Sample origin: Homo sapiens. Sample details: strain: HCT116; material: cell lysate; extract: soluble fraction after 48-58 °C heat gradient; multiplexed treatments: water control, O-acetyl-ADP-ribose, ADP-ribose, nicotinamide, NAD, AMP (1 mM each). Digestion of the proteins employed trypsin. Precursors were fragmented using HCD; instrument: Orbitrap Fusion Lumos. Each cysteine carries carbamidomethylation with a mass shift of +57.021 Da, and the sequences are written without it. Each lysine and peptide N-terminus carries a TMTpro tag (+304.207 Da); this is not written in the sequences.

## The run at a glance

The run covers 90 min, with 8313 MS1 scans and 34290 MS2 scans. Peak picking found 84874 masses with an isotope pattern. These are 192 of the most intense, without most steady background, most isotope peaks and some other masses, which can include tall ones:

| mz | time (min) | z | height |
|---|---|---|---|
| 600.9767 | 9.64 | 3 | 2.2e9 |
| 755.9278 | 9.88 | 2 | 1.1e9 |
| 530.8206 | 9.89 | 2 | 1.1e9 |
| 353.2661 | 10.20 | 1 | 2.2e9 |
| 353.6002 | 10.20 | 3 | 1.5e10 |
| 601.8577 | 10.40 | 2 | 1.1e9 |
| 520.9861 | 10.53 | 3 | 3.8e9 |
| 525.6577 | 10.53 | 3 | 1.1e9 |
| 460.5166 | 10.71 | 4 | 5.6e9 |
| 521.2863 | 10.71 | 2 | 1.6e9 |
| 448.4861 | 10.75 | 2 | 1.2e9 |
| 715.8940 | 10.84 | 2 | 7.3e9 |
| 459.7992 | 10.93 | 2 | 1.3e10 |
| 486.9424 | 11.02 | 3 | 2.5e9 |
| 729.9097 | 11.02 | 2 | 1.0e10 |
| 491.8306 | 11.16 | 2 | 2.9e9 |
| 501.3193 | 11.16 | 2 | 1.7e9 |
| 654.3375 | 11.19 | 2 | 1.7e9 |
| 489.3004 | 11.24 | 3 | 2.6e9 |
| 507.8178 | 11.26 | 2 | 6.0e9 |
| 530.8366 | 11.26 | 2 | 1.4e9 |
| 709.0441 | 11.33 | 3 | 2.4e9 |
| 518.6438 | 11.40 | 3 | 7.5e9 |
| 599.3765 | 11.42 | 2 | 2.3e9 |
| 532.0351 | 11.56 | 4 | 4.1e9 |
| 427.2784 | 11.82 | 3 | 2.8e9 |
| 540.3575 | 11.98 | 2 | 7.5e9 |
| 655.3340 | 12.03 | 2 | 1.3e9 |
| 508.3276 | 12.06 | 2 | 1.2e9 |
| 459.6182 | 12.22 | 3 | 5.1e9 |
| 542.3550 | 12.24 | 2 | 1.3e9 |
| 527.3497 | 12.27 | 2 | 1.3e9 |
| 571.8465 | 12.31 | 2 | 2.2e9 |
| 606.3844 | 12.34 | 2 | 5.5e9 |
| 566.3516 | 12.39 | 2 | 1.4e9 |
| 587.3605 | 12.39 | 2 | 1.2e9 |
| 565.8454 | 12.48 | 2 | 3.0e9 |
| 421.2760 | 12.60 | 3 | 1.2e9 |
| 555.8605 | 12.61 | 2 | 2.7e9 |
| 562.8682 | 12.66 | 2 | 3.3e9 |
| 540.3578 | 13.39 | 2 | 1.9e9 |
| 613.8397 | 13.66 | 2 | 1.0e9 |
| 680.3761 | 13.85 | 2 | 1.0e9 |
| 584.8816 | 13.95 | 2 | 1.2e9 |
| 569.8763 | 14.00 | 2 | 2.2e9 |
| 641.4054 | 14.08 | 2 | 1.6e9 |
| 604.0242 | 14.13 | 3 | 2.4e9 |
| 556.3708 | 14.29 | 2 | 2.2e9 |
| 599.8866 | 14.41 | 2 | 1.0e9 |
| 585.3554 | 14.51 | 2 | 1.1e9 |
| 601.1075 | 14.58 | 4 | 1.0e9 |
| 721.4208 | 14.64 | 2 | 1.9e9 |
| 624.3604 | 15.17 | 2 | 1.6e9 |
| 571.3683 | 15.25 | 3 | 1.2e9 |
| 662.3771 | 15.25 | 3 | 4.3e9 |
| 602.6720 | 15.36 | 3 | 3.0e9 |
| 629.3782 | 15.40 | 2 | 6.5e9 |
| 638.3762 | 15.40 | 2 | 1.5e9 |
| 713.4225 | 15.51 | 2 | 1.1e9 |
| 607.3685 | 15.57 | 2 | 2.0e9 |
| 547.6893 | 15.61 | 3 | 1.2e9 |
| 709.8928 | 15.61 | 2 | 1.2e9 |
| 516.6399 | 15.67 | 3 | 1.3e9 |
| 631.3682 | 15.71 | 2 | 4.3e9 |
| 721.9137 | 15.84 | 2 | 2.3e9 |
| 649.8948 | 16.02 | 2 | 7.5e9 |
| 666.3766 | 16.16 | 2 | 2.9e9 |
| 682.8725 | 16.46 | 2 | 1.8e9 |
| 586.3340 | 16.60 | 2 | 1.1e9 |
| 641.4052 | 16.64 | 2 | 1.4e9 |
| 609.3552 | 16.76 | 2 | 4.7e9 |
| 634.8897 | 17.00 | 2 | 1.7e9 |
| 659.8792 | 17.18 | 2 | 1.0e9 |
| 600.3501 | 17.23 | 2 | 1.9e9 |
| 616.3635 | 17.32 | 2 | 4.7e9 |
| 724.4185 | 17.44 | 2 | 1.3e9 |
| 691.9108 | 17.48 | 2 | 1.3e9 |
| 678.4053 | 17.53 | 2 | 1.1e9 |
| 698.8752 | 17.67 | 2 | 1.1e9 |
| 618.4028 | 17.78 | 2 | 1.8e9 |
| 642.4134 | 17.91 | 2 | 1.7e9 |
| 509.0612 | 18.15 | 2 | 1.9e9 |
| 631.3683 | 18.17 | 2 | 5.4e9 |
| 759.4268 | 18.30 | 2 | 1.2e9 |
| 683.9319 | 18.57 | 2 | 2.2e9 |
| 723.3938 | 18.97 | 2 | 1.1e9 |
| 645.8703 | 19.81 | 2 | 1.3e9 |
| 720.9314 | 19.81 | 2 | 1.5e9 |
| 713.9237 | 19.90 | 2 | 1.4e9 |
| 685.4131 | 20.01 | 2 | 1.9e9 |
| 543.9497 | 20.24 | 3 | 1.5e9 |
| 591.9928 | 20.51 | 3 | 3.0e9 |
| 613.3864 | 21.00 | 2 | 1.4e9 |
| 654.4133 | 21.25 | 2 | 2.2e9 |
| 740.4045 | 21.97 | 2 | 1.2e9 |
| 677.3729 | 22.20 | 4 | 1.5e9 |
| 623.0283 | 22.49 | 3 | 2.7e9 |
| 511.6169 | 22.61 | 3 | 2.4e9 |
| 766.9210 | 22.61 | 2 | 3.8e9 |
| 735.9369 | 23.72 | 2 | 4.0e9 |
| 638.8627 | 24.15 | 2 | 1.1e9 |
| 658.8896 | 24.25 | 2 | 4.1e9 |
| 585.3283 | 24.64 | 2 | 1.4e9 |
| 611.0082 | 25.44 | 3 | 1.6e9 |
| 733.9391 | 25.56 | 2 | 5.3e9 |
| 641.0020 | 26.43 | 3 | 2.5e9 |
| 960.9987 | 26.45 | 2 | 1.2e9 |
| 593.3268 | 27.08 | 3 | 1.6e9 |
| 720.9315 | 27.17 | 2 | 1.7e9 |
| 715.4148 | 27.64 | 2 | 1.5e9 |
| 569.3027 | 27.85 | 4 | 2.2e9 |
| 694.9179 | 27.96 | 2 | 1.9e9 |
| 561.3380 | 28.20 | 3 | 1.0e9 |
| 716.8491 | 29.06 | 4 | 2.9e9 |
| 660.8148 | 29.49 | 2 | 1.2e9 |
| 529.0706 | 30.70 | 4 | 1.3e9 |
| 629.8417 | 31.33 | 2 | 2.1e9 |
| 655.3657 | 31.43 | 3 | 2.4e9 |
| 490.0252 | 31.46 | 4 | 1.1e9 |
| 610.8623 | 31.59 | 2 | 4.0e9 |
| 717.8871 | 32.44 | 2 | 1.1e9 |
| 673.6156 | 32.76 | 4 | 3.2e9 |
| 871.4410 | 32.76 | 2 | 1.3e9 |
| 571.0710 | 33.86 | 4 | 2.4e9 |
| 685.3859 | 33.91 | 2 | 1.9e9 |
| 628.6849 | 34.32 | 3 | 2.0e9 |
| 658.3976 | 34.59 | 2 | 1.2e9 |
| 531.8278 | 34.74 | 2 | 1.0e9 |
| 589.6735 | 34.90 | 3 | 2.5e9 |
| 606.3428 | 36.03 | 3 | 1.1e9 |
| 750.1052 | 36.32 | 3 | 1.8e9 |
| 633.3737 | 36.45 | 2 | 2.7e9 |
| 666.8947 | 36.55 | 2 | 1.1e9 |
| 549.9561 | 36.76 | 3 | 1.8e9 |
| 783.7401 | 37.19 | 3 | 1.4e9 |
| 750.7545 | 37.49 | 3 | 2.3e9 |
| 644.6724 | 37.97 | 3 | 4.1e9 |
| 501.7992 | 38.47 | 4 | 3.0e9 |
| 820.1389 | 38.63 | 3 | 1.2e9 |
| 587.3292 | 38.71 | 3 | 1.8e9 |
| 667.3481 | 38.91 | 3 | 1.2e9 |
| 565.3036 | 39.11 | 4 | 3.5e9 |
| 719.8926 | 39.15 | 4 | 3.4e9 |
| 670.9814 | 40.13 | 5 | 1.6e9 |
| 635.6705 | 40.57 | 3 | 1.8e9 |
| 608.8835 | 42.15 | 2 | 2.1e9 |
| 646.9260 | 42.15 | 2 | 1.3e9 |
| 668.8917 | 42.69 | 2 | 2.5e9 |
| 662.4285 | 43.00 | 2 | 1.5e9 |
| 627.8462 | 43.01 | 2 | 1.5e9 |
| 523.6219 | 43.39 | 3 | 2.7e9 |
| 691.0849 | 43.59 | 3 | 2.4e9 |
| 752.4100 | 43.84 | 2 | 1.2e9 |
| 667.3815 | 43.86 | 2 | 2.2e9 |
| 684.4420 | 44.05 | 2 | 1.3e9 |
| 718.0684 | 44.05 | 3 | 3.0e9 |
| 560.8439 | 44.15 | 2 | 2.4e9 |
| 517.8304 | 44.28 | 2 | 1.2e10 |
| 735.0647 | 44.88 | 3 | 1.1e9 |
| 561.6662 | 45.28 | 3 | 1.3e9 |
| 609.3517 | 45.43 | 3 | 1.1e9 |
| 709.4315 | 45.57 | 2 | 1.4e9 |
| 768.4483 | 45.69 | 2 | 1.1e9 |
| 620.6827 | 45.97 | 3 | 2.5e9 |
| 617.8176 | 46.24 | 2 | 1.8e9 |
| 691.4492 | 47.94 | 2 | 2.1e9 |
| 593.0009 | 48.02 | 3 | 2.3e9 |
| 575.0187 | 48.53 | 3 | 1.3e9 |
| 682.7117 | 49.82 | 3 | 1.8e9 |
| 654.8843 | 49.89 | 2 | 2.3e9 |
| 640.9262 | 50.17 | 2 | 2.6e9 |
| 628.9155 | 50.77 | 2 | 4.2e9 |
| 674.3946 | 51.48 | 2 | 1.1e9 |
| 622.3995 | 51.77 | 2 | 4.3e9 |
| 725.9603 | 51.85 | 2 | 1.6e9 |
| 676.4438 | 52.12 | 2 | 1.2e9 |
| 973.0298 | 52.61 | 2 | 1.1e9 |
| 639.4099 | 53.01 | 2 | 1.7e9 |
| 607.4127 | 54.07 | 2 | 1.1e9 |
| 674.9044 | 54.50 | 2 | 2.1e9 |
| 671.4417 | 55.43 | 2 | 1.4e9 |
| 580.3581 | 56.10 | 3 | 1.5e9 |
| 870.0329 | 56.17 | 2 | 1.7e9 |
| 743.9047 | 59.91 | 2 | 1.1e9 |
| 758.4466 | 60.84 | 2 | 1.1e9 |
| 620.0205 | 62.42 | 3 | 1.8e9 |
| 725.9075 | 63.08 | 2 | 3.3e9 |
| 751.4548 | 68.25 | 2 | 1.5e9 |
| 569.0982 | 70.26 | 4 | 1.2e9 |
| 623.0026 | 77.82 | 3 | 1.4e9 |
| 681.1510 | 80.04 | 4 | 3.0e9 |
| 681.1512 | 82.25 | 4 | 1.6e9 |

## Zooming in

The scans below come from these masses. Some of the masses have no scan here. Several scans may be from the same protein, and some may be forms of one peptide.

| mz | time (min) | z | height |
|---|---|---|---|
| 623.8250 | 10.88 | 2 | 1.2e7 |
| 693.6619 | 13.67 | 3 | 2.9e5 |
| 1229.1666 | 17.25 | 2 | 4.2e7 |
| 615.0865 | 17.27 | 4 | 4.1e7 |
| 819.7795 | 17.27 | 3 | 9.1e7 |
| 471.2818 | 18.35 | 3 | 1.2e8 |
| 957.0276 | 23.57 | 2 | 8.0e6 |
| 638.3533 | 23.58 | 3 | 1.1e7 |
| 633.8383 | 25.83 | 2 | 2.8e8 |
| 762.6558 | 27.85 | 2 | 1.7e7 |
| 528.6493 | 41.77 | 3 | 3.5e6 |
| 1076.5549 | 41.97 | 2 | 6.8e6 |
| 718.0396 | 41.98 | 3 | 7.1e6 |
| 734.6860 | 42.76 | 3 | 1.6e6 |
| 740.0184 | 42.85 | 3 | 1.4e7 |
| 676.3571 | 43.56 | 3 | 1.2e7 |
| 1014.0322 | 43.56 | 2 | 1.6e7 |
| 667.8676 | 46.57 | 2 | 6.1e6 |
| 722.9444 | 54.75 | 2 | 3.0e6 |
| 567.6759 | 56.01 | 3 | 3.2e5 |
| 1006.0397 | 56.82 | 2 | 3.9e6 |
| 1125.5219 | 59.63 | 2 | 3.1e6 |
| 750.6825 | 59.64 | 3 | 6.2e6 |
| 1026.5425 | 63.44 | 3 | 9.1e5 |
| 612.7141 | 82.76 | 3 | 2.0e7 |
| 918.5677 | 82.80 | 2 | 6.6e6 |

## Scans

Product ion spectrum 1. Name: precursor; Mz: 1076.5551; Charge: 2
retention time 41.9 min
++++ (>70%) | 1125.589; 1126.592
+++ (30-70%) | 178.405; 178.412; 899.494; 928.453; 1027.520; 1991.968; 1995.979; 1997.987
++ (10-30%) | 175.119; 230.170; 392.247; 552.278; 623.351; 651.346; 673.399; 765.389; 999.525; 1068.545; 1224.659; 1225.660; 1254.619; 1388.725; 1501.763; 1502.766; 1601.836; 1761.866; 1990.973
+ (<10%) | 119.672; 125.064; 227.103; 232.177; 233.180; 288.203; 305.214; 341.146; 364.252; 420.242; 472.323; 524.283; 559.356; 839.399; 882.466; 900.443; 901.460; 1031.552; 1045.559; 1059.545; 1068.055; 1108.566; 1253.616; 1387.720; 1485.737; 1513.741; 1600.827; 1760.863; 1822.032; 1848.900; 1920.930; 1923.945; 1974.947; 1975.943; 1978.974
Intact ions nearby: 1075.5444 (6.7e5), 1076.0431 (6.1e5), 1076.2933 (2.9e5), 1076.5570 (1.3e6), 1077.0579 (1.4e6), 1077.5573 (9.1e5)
Leading candidate: SCVNYVPEPENSALLR - 0.99
Protein: 26S proteasome non-ATPase regulatory subunit 2 (PSMD2, Q13200)
Ions assigned:
y1: 175.12
internal PE: 227.10
y2: 288.20
tag ion: 305.21
internal PEN: 341.15
a1: 364.25
b1: 392.25
y4: 472.32
a2: 524.28
b2: 552.28
y5: 559.36
a3: 623.35
b3: 651.35
y6: 673.40
b4: 765.39
y8-NH3: 882.47
y8: 899.49
b5: 928.45
a6: 999.53
b6: 1027.52
y10-NH3: 1108.57
y10: 1125.59
y10+i: 1126.59
y11: 1224.66
y11+i: 1225.66
b8: 1253.62
b8+i: 1254.62
y12: 1387.72
y12+i: 1388.73
y13: 1501.76
y14: 1600.83
y15: 1760.86

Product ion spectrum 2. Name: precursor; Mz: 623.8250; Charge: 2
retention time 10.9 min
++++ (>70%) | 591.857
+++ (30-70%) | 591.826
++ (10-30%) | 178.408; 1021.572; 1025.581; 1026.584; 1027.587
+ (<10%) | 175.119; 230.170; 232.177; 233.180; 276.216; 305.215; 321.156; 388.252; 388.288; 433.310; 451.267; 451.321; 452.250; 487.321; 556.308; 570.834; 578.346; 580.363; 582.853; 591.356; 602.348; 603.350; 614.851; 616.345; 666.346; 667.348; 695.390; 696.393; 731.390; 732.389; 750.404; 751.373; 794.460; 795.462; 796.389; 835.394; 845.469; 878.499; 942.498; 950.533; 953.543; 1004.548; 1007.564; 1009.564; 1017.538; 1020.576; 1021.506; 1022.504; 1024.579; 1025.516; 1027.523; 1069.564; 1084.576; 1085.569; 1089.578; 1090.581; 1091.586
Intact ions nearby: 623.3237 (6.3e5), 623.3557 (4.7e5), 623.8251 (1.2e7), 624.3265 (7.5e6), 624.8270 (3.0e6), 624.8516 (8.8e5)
Leading candidate: no reliable match

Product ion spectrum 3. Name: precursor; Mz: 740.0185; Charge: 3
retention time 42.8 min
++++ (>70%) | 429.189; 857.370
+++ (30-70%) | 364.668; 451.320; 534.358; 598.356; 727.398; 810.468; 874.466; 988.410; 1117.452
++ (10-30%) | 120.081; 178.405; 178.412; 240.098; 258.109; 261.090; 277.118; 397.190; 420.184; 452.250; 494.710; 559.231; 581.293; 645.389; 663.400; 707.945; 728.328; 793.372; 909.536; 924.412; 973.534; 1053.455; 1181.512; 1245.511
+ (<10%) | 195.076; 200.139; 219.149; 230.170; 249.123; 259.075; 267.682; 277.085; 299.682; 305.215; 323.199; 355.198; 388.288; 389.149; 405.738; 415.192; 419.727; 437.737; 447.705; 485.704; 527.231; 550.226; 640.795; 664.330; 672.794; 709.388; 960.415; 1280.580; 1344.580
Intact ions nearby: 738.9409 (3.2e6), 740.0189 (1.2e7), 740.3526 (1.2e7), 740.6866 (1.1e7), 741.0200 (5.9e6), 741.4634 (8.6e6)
Leading candidate: M(+31.99)EMEMEQVFEM(+15.99)K - 0.65; or MEM(+31.99)EMEQVFEM(+15.99)K - 0.25
These differ only in where the modification sits.
Protein: Septin-7 (SEPTIN7, Q16181)
Ions assigned, assuming the first:
F immonium: 120.08
y2-CH4SO^2: 267.68
y2^2: 299.68
tag ion: 305.22
y3-H2O^2: 355.20
internal MEQ: 389.15
y4-CH4SO^2: 405.74
y4^2: 437.74
y1: 451.32
y2-CH4SO: 534.36
y2: 598.36
y3-CH4SO: 663.40
y3-H2O: 709.39
y3: 727.40
b3: 728.33
y4-CH4SO: 810.47
b4: 857.37
y4: 874.47
y5-CH4SO: 909.54
a5: 960.42
y5: 973.53
b5: 988.41
b6: 1117.45
b7: 1245.51
b8: 1344.58

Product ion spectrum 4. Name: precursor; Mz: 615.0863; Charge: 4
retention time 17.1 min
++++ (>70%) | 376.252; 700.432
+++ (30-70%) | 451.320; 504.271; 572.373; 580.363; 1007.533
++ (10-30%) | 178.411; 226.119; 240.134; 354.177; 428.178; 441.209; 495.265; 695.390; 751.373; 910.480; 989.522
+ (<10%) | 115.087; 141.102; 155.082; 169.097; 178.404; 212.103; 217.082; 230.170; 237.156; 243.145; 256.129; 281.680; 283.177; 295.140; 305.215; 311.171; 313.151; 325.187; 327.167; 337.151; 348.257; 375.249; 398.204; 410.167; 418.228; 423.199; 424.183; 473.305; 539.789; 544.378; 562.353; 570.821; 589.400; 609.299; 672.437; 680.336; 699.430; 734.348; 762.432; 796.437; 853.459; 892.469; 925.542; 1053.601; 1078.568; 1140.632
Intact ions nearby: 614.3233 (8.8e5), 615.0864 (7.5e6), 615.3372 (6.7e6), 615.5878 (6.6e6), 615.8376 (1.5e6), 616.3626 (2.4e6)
Leading candidate: APVQPQQSPAAAPGGTDEK - 0.99
Protein: 26S proteasome non-ATPase regulatory subunit 2 (PSMD2, Q13200)
Ions assigned:
internal PA-CO: 141.10
internal PG: 155.08
internal PA: 169.10
internal PGG: 212.10
internal TD: 217.08
internal QP: 226.12
internal PAA: 240.13
internal SPA: 256.13
y2-H2O^2: 281.68
internal QSP-H2O: 295.14
tag ion: 305.22
internal PAAA: 311.17
internal QSP: 313.15
internal PVQ: 325.19
internal SPAA: 327.17
a1: 348.26
internal QPQ: 354.18
b1: 376.25
y5-H2O^2: 418.23
internal PGGTD: 428.18
internal PQQS: 441.21
y1: 451.32
b2: 473.31
y7-H2O^2: 495.27
y7^2: 504.27
y8^2: 539.79
a3: 544.38
y2-H2O: 562.35
b3: 572.37
y2: 580.36
internal PQQSPA: 609.30
a4: 672.44
y3: 695.39
b4: 700.43
y4: 796.44
y5: 853.46
y6-H2O: 892.47
y6: 910.48
b6: 925.54
y7-H2O: 989.52
y7: 1007.53
b7: 1053.60
y8: 1078.57
b8: 1140.63

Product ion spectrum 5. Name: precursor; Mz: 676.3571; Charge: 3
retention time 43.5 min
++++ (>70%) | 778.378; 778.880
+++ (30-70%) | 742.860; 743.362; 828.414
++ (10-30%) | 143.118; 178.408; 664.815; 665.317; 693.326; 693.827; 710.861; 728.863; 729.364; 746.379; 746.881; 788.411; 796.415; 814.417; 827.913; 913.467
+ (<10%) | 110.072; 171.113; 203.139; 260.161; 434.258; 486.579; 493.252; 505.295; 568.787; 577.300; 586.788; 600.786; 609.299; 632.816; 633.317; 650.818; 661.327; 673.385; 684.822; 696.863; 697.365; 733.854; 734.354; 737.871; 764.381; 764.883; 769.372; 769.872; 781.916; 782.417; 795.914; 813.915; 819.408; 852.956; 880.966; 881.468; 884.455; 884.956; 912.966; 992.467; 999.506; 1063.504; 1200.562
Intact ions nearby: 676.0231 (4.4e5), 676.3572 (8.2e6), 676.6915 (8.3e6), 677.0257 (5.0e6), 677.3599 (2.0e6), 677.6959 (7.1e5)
Leading candidate: EAPADM(+15.99)GAHQGVAVLGIA - 0.99
Protein: 26S proteasome non-ATPase regulatory subunit 2 (PSMD2, Q13200)
Ions assigned:
H immonium: 110.07
y2: 203.14
y3: 260.16
b1: 434.26
b2: 505.30
b9^2: 600.79
b10^2: 664.82
b10^2+i: 665.32
b4: 673.39
b11^2: 693.33
b11^2+i: 693.83
b12-H2O^2: 733.85
b12-NH3^2: 734.35
b12^2: 742.86
b12^2+i: 743.36
b13-H2O^2: 769.37
b13-NH3^2: 769.87
b13^2: 778.38
b13^2+i: 778.88
b5: 788.41
b14-NH3^2: 819.41
b14^2: 827.91
b14^2+i: 828.41
b15^2: 884.46
b15^2+i: 884.96
b16^2: 912.97
b7: 992.47
b8-CH4SO: 999.51
b8: 1063.50
b9: 1200.56

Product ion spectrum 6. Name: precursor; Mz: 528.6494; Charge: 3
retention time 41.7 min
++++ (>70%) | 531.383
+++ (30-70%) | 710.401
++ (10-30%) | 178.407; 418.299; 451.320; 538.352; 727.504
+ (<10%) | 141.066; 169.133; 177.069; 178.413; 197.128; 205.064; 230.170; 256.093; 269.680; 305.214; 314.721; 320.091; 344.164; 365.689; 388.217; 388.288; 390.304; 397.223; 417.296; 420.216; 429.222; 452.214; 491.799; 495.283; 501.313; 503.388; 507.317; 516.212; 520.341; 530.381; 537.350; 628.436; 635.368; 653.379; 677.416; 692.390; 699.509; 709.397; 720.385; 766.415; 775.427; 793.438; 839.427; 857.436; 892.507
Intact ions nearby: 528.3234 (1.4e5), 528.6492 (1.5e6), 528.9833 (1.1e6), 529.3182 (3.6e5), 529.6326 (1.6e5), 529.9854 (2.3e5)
Leading candidate: LLPVM(+15.99)GDSK - 0.99
Protein: 26S proteasome non-ATPase regulatory subunit 2 (PSMD2, Q13200)
Ions assigned:
internal PV-CO: 169.13
internal M(+15.99)G-CO: 177.07
internal PV: 197.13
internal M(+15.99)G: 205.06
y2^2: 269.68
tag ion: 305.21
internal M(+15.99)GD: 320.09
internal PVM(+15.99): 344.16
a1: 390.30
y5-CH4SO^2: 397.22
b1: 418.30
y5-H2O^2: 420.22
y5^2: 429.22
y1: 451.32
a2: 503.39
p-CH4SO^3: 507.32
internal PVM(+15.99)GD: 516.21
y2-H2O: 520.34
b2: 531.38
y2: 538.35
b3: 628.44
y3-H2O: 635.37
y3: 653.38
y4-H2O: 692.39
a4: 699.51
y4: 710.40
b4: 727.50
y5-CH4SO: 793.44
y5-H2O: 839.43
y5: 857.44
y6-CH4SO: 892.51

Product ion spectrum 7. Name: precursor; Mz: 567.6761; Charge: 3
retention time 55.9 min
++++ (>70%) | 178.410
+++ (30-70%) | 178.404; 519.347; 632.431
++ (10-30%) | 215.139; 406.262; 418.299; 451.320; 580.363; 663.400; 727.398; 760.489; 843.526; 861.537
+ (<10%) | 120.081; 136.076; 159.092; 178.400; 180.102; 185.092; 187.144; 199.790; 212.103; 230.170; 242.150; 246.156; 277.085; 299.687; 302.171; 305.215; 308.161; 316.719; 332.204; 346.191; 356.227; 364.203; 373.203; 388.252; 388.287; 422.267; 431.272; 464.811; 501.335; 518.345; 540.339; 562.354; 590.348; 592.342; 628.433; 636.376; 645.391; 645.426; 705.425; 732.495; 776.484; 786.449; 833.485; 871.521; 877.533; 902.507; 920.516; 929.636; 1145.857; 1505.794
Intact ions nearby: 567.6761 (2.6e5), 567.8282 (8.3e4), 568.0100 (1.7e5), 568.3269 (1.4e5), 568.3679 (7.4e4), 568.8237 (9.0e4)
Leading candidate: TILQTIM(+15.99)EK - 0.99
Protein: 26S proteasome non-ATPase regulatory subunit 2 (PSMD2, Q13200)
Ions assigned:
tag ion: 305.22
y3-CH4SO^2: 332.20
y3^2: 364.20
b1: 406.26
y1: 451.32
b2-H2O: 501.34
b2: 519.35
y2-H2O: 562.35
y2: 580.36
b3: 632.43
y3-CH4SO: 663.40
y3: 727.40
a4: 732.50
b4: 760.49
y4-CH4SO: 776.48
b5-H2O: 843.53
b5: 861.54
y5-CH4SO: 877.53

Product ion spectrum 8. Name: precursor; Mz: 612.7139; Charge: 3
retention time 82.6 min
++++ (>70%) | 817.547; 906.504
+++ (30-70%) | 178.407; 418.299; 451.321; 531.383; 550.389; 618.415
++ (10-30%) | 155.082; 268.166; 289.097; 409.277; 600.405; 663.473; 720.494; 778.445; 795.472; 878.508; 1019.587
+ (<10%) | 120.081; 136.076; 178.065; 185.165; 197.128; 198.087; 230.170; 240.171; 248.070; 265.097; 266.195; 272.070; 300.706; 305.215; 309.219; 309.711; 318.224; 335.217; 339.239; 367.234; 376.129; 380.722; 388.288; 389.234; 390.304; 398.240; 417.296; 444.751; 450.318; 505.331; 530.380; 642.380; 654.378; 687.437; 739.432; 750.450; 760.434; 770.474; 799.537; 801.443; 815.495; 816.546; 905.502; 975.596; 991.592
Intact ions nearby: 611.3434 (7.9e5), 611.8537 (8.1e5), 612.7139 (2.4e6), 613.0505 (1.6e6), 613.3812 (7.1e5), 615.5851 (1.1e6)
Leading candidate: LLSCQIPGLVK - 0.99
Protein: Clustered mitochondria protein homolog (CLUH, O75153)
Ions assigned:
internal PG: 155.08
internal SC: 248.07
internal IPG: 268.17
internal CQ: 289.10
tag ion: 305.22
internal PGLV: 367.23
internal SCQ: 376.13
a1: 390.30
y5^2: 409.28
b1: 418.30
y1: 451.32
b2: 531.38
y2: 550.39
b3-H2O: 600.41
b3: 618.42
y3: 663.47
y4: 720.49
a4: 750.45
b4-H2O: 760.43
b4: 778.45
y5: 817.55
a5: 878.51
b5: 906.50
a6: 991.59
b6: 1019.59

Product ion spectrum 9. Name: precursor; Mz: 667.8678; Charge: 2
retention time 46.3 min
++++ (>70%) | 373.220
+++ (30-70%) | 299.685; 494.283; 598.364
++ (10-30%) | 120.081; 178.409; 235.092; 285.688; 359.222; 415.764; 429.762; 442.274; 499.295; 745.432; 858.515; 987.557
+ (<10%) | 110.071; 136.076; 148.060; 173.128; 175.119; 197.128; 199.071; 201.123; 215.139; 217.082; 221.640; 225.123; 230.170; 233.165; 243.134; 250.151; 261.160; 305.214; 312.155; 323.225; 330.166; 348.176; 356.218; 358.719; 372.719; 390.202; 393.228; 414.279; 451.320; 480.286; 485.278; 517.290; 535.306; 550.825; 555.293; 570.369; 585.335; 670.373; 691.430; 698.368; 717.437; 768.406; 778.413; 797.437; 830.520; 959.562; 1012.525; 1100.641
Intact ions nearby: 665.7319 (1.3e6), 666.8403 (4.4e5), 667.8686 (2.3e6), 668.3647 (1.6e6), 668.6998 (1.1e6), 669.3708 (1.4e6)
Leading candidate: HGVFLELSE - 0.99
Protein: 26S proteasome non-ATPase regulatory subunit 2 (PSMD2, Q13200)
Ions assigned:
H immonium: 110.07
F immonium: 120.08
y1: 148.06
internal LS-CO: 173.13
internal LS: 201.12
internal LE-CO: 215.14
y2-H2O: 217.08
internal LE-H2O: 225.12
internal FL-CO: 233.17
y2: 235.09
internal LE: 243.13
internal FL: 261.16
tag ion: 305.21
y3-H2O: 330.17
y3: 348.18
internal LEL: 356.22
b4^2: 373.22
internal FLE: 390.20
a1: 414.28
b5^2: 429.76
b1: 442.27
b6-H2O^2: 485.28
b6^2: 494.28
b2: 499.30
b7^2: 550.83
a3: 570.37
b8-H2O^2: 585.34
b3: 598.36
a4: 717.44
b4: 745.43
a5: 830.52
b5: 858.52
a6: 959.56
b6: 987.56
b7: 1100.64

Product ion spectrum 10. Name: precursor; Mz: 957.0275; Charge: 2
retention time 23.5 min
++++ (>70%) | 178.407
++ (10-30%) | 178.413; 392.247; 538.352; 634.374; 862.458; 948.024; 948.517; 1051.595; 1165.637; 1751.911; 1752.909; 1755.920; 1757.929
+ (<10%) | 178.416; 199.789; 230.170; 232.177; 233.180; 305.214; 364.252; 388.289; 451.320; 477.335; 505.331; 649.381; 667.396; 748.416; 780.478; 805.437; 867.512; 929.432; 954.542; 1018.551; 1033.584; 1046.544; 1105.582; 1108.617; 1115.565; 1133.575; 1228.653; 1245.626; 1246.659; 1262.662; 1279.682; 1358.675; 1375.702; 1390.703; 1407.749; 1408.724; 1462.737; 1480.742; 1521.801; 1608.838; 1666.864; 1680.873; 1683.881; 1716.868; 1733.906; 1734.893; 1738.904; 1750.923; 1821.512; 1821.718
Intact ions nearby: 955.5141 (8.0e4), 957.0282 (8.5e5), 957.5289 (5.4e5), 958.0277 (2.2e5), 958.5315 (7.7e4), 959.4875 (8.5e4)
Leading candidate: SLENGGPSSLESK - 0.99
Protein: Clustered mitochondria protein homolog (CLUH, O75153)
Ions assigned:
tag ion: 305.21
a1: 364.25
b1: 392.25
y1: 451.32
a2: 477.34
b2: 505.33
y2: 538.35
b3: 634.37
y3-H2O: 649.38
y3: 667.40
b4: 748.42
y4: 780.48
b5: 805.44
b6: 862.46
y5: 867.51
p-H2O^2: 948.02
p-NH3^2: 948.52
y6: 954.54
a8: 1018.55
y7-H2O: 1033.58
b8: 1046.54
y7: 1051.60
a9: 1105.58
y8: 1108.62
b9-H2O: 1115.57
b9: 1133.58
y9: 1165.64
b10-H2O: 1228.65
b10: 1246.66
y10-NH3: 1262.66
y10: 1279.68
b11-NH3: 1358.68
b11: 1375.70
y11-H2O: 1390.70
y11: 1408.72
b12: 1462.74
y12: 1521.80

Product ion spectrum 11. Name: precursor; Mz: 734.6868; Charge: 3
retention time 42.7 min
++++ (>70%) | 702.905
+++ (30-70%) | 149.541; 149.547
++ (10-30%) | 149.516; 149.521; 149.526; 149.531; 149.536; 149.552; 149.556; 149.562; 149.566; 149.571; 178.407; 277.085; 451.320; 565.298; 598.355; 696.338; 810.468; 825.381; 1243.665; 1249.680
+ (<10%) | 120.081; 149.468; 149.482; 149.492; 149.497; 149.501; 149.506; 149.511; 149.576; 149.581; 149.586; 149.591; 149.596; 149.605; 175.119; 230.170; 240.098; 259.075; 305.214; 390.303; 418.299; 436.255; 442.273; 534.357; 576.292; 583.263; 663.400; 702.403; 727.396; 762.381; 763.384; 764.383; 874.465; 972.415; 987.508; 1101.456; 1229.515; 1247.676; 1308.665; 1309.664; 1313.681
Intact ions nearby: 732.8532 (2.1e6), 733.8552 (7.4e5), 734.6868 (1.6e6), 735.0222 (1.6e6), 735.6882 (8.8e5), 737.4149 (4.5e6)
Leading candidate: MEMEM(+15.99)EQVFEM(+15.99)K - 0.99
Protein: Septin-7 (SEPTIN7, Q16181)
Ions assigned:
F immonium: 120.08
tag ion: 305.21
b1: 436.26
y1: 451.32
y2-CH4SO: 534.36
b2: 565.30
y2: 598.36
y3-CH4SO: 663.40
b3: 696.34
y3: 727.40
y4-CH4SO: 810.47
b4: 825.38
y4: 874.47
b5: 972.42
b6: 1101.46
b7: 1229.52
y8-CH4SO: 1313.68

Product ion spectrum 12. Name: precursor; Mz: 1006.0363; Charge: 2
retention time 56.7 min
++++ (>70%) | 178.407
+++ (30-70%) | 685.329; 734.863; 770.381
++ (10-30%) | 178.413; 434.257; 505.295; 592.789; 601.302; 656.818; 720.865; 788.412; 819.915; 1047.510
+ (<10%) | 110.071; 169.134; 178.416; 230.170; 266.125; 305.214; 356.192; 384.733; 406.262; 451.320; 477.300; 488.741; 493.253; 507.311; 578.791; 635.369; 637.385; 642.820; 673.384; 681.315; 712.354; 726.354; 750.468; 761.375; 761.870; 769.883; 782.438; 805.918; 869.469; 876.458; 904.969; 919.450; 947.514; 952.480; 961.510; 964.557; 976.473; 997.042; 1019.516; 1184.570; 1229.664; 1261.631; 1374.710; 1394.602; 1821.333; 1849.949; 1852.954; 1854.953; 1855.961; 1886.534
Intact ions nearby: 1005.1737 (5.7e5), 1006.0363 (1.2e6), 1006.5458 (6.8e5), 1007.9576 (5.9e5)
Against scan 5, this peptide measures about 15.99 Da lighter. The peaks in common include that scan's b1, b2, b4 and b5. Moved by the same mass, divided by the ion's charge: scan 5's b7 to 976.47, b8 to 1047.51, b9 to 1184.57, b9^2 to 592.79, b10^2 to 656.82.
Leading candidate: EAPADMGAHQGVAVLGIA - 0.99
Protein: 26S proteasome non-ATPase regulatory subunit 2 (PSMD2, Q13200)
Ions assigned:
H immonium: 110.07
internal HQ: 266.13
tag ion: 305.21
internal QGVA: 356.19
a1: 406.26
b1: 434.26
a2: 477.30
b2: 505.30
b9^2: 592.79
b10^2: 656.82
b4: 673.38
b11^2: 685.33
b12-NH3^2: 726.35
b12^2: 734.86
b13-H2O^2: 761.38
b13-NH3^2: 761.87
b13^2: 770.38
b5: 788.41
b14^2: 819.92
b15^2: 876.46
b16^2: 904.97
b6: 919.45
b17^2: 961.51
y10: 964.56
b7: 976.47
a8: 1019.52
b8: 1047.51
b9: 1184.57

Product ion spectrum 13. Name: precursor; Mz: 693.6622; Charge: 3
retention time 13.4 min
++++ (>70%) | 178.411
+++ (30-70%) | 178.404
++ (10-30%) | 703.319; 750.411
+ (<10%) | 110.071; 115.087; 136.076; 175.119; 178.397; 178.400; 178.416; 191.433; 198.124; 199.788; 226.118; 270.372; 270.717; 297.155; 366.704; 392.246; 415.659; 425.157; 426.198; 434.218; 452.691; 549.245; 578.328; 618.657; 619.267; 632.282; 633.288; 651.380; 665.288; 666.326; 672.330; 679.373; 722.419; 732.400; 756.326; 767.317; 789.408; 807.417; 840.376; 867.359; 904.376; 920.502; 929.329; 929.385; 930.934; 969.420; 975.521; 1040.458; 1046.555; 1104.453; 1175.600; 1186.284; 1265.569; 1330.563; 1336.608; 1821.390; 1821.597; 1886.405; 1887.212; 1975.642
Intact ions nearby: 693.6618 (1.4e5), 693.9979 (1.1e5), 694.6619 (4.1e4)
Leading candidate: SWTAPQAEHAM(+15.99)DCVR - 0.99
Protein: Clustered mitochondria protein homolog (CLUH, O75153)
Ions assigned:
H immonium: 110.07
y1: 175.12
internal APQ: 297.16
b1: 392.25
internal PQAE: 426.20
y3: 434.22
y7^2: 452.69
y4: 549.25
b2: 578.33
y5-CH4SO: 632.28
y11-CH4SO^2: 633.29
a3: 651.38
y11^2: 665.29
p-CH4SO^3: 672.33
b3: 679.37
y6-CH4SO: 703.32
a4: 722.42
b4-H2O: 732.40
b4: 750.41
y6: 767.32
y7-CH4SO: 840.38
y7: 904.38
y8-CH4SO: 969.42
b6: 975.52
y9-CH4SO: 1040.46
b7: 1046.56
y9: 1104.45
b8: 1175.60
y11-CH4SO: 1265.57
y12-CH4SO: 1336.61

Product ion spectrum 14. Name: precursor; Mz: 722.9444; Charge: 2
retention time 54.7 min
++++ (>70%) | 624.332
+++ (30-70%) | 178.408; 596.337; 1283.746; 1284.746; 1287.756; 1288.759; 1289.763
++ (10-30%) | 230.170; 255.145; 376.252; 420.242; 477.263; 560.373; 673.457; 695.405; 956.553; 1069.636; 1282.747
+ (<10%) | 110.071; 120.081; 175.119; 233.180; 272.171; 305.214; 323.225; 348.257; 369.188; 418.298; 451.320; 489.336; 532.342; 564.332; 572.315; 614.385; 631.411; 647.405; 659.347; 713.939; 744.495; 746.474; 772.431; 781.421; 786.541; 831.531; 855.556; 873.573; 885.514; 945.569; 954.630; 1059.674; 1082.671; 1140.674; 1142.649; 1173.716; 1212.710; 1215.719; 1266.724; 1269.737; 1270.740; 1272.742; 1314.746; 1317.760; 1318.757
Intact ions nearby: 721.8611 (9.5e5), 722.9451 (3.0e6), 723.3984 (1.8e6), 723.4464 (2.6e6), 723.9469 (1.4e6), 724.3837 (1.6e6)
Leading candidate: ALALISVSNPR - 0.99
Protein: 26S proteasome non-ATPase regulatory subunit 2 (PSMD2, Q13200)
Ions assigned:
y1: 175.12
y2-NH3: 255.15
y2: 272.17
tag ion: 305.21
a1: 348.26
y3-NH3: 369.19
b1: 376.25
b2: 489.34
b3: 560.37
y5: 572.32
y6: 659.35
b4: 673.46
p-H2O^2: 713.94
y7: 772.43
b5: 786.54
b6-H2O: 855.56
b6: 873.57
y8: 885.51
b7-H2O: 954.63
y9: 956.55
b8: 1059.67
y10: 1069.64
b9: 1173.72

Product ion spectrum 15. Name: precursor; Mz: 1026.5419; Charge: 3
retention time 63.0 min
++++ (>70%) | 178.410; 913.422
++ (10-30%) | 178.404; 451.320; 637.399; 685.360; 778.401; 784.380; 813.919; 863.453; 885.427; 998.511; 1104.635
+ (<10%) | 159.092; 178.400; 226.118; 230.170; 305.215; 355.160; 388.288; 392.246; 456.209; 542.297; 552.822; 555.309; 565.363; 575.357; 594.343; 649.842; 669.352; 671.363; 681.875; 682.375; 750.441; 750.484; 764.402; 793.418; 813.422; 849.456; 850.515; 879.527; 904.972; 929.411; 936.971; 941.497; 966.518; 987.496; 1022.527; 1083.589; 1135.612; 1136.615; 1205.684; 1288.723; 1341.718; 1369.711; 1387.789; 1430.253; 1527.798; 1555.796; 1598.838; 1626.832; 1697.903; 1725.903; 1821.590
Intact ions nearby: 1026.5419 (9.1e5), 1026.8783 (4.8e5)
Leading candidate: NRPPGAADNTAWAVM(+15.99)TPQELWK - 0.99
Protein: Clustered mitochondria protein homolog (CLUH, O75153)
Ions assigned:
W immonium: 159.09
internal PGA: 226.12
tag ion: 305.22
internal PQE: 355.16
y1: 451.32
internal TPQE: 456.21
b8^2: 542.30
y6^2: 552.82
b2: 575.36
y7-H2O^2: 594.34
y2: 637.40
b10^2: 649.84
b11^2: 685.36
y3: 750.48
b12^2: 778.40
b13^2: 813.92
b14^2: 863.45
y4: 879.53
b15^2: 936.97
b16^2: 987.50
b8: 1083.59
y6: 1104.64
y7: 1205.68
y8-CH4SO: 1288.72
a11: 1341.72
b11: 1369.71
y9-CH4SO: 1387.79
a12: 1527.80
b12: 1555.80
a13: 1598.84
b13: 1626.83
a14: 1697.90
b14: 1725.90

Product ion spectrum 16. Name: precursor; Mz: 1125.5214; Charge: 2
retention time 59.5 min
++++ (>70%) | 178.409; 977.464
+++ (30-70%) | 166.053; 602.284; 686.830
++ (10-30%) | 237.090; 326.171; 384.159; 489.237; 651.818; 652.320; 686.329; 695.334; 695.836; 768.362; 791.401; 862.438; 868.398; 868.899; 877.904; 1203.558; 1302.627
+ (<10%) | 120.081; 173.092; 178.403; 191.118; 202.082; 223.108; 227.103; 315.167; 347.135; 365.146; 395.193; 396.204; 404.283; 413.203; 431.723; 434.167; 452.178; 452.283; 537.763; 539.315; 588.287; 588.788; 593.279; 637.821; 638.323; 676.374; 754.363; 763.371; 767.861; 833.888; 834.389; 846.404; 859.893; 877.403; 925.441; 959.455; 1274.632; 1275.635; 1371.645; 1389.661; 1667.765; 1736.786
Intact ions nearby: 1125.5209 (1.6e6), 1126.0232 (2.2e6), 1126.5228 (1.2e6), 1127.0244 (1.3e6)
Leading candidate: FSHDADPEVSYNSIFAM(+15.99) - 0.99
Protein: 26S proteasome non-ATPase regulatory subunit 2 (PSMD2, Q13200)
Ions assigned:
F immonium: 120.08
y1: 166.05
y2-CH4SO: 173.09
internal NS: 202.08
internal PE: 227.10
y2: 237.09
internal NSI: 315.17
internal PEV: 326.17
internal SYN-H2O: 347.14
internal SYN: 365.15
y3: 384.16
internal PEVS: 413.20
internal SYNS: 452.18
b1: 452.28
b2: 539.32
b8-H2O^2: 593.28
b8^2: 602.28
b9^2: 651.82
b9^2+i: 652.32
b3: 676.37
b10-H2O^2: 686.33
b10-H2O^2+i: 686.83
b10^2: 695.33
b10^2+i: 695.84
b11-H2O^2: 767.86
b11-H2O^2+i: 768.36
b4: 791.40
b12^2: 833.89
b12^2+i: 834.39
b5: 862.44
b13-H2O^2: 868.40
b13-H2O^2+i: 868.90
b13^2: 877.40
b6-H2O: 959.46
b6: 977.46
b8: 1203.56
a9: 1274.63
a9+i: 1275.64
b9: 1302.63
b10-H2O: 1371.65
b10: 1389.66
b13-NH3: 1736.79

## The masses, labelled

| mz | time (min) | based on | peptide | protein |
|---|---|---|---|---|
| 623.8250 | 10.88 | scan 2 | unknown | - |
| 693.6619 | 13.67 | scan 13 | SWTAPQAEHAM(+15.99)DCVR | CLUH |
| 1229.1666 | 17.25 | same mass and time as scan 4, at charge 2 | APVQPQQSPAAAPGGTDEK | PSMD2 |
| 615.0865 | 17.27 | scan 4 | APVQPQQSPAAAPGGTDEK | PSMD2 |
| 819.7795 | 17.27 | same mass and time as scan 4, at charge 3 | APVQPQQSPAAAPGGTDEK | PSMD2 |
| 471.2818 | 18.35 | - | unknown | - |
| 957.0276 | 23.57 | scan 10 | SLENGGPSSLESK | CLUH |
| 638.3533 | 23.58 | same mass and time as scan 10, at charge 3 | SLENGGPSSLESK | CLUH |
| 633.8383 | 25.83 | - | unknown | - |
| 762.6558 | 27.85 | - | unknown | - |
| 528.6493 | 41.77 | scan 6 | LLPVM(+15.99)GDSK | PSMD2 |
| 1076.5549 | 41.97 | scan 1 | SCVNYVPEPENSALLR | PSMD2 |
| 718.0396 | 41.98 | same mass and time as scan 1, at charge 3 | SCVNYVPEPENSALLR | PSMD2 |
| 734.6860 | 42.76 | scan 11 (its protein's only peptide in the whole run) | MEMEM(+15.99)EQVFEM(+15.99)K | SEPTIN7 (rests on one peptide) |
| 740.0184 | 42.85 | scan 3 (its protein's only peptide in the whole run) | M(+31.99)EMEMEQVFEM(+15.99)K (site uncertain) | SEPTIN7 (rests on one peptide) |
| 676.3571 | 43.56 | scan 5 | EAPADM(+15.99)GAHQGVAVLGIA | PSMD2 |
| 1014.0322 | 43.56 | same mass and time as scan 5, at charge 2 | EAPADM(+15.99)GAHQGVAVLGIA | PSMD2 |
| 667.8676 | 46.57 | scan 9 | HGVFLELSE | PSMD2 |
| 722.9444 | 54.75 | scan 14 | ALALISVSNPR | PSMD2 |
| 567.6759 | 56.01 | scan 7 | TILQTIM(+15.99)EK | PSMD2 |
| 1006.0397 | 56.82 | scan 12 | EAPADMGAHQGVAVLGIA | PSMD2 |
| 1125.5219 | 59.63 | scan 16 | FSHDADPEVSYNSIFAM(+15.99) | PSMD2 |
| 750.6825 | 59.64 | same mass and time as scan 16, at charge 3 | FSHDADPEVSYNSIFAM(+15.99) | PSMD2 |
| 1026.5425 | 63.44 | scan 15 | NRPPGAADNTAWAVM(+15.99)TPQELWK | CLUH |
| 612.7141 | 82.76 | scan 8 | LLSCQIPGLVK | CLUH |
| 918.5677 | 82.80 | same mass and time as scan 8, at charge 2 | LLSCQIPGLVK | CLUH |

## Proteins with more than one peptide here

- Scans 1, 4, 5, 6, 7, 9, 12, 14 and 16: 8 peptides of 26S proteasome non-ATPase regulatory subunit 2 (PSMD2, Q13200). These scans cover residues 9-27, 235-250, 301-309, 501-509, 537-545, 641-658, 693-703 and 713-729 of its 908 residues.
- Scans 8, 10, 13 and 15: 4 peptides of Clustered mitochondria protein homolog (CLUH, O75153). These scans cover residues 321-335, 641-653, 750-760 and 875-896 of its 1309 residues.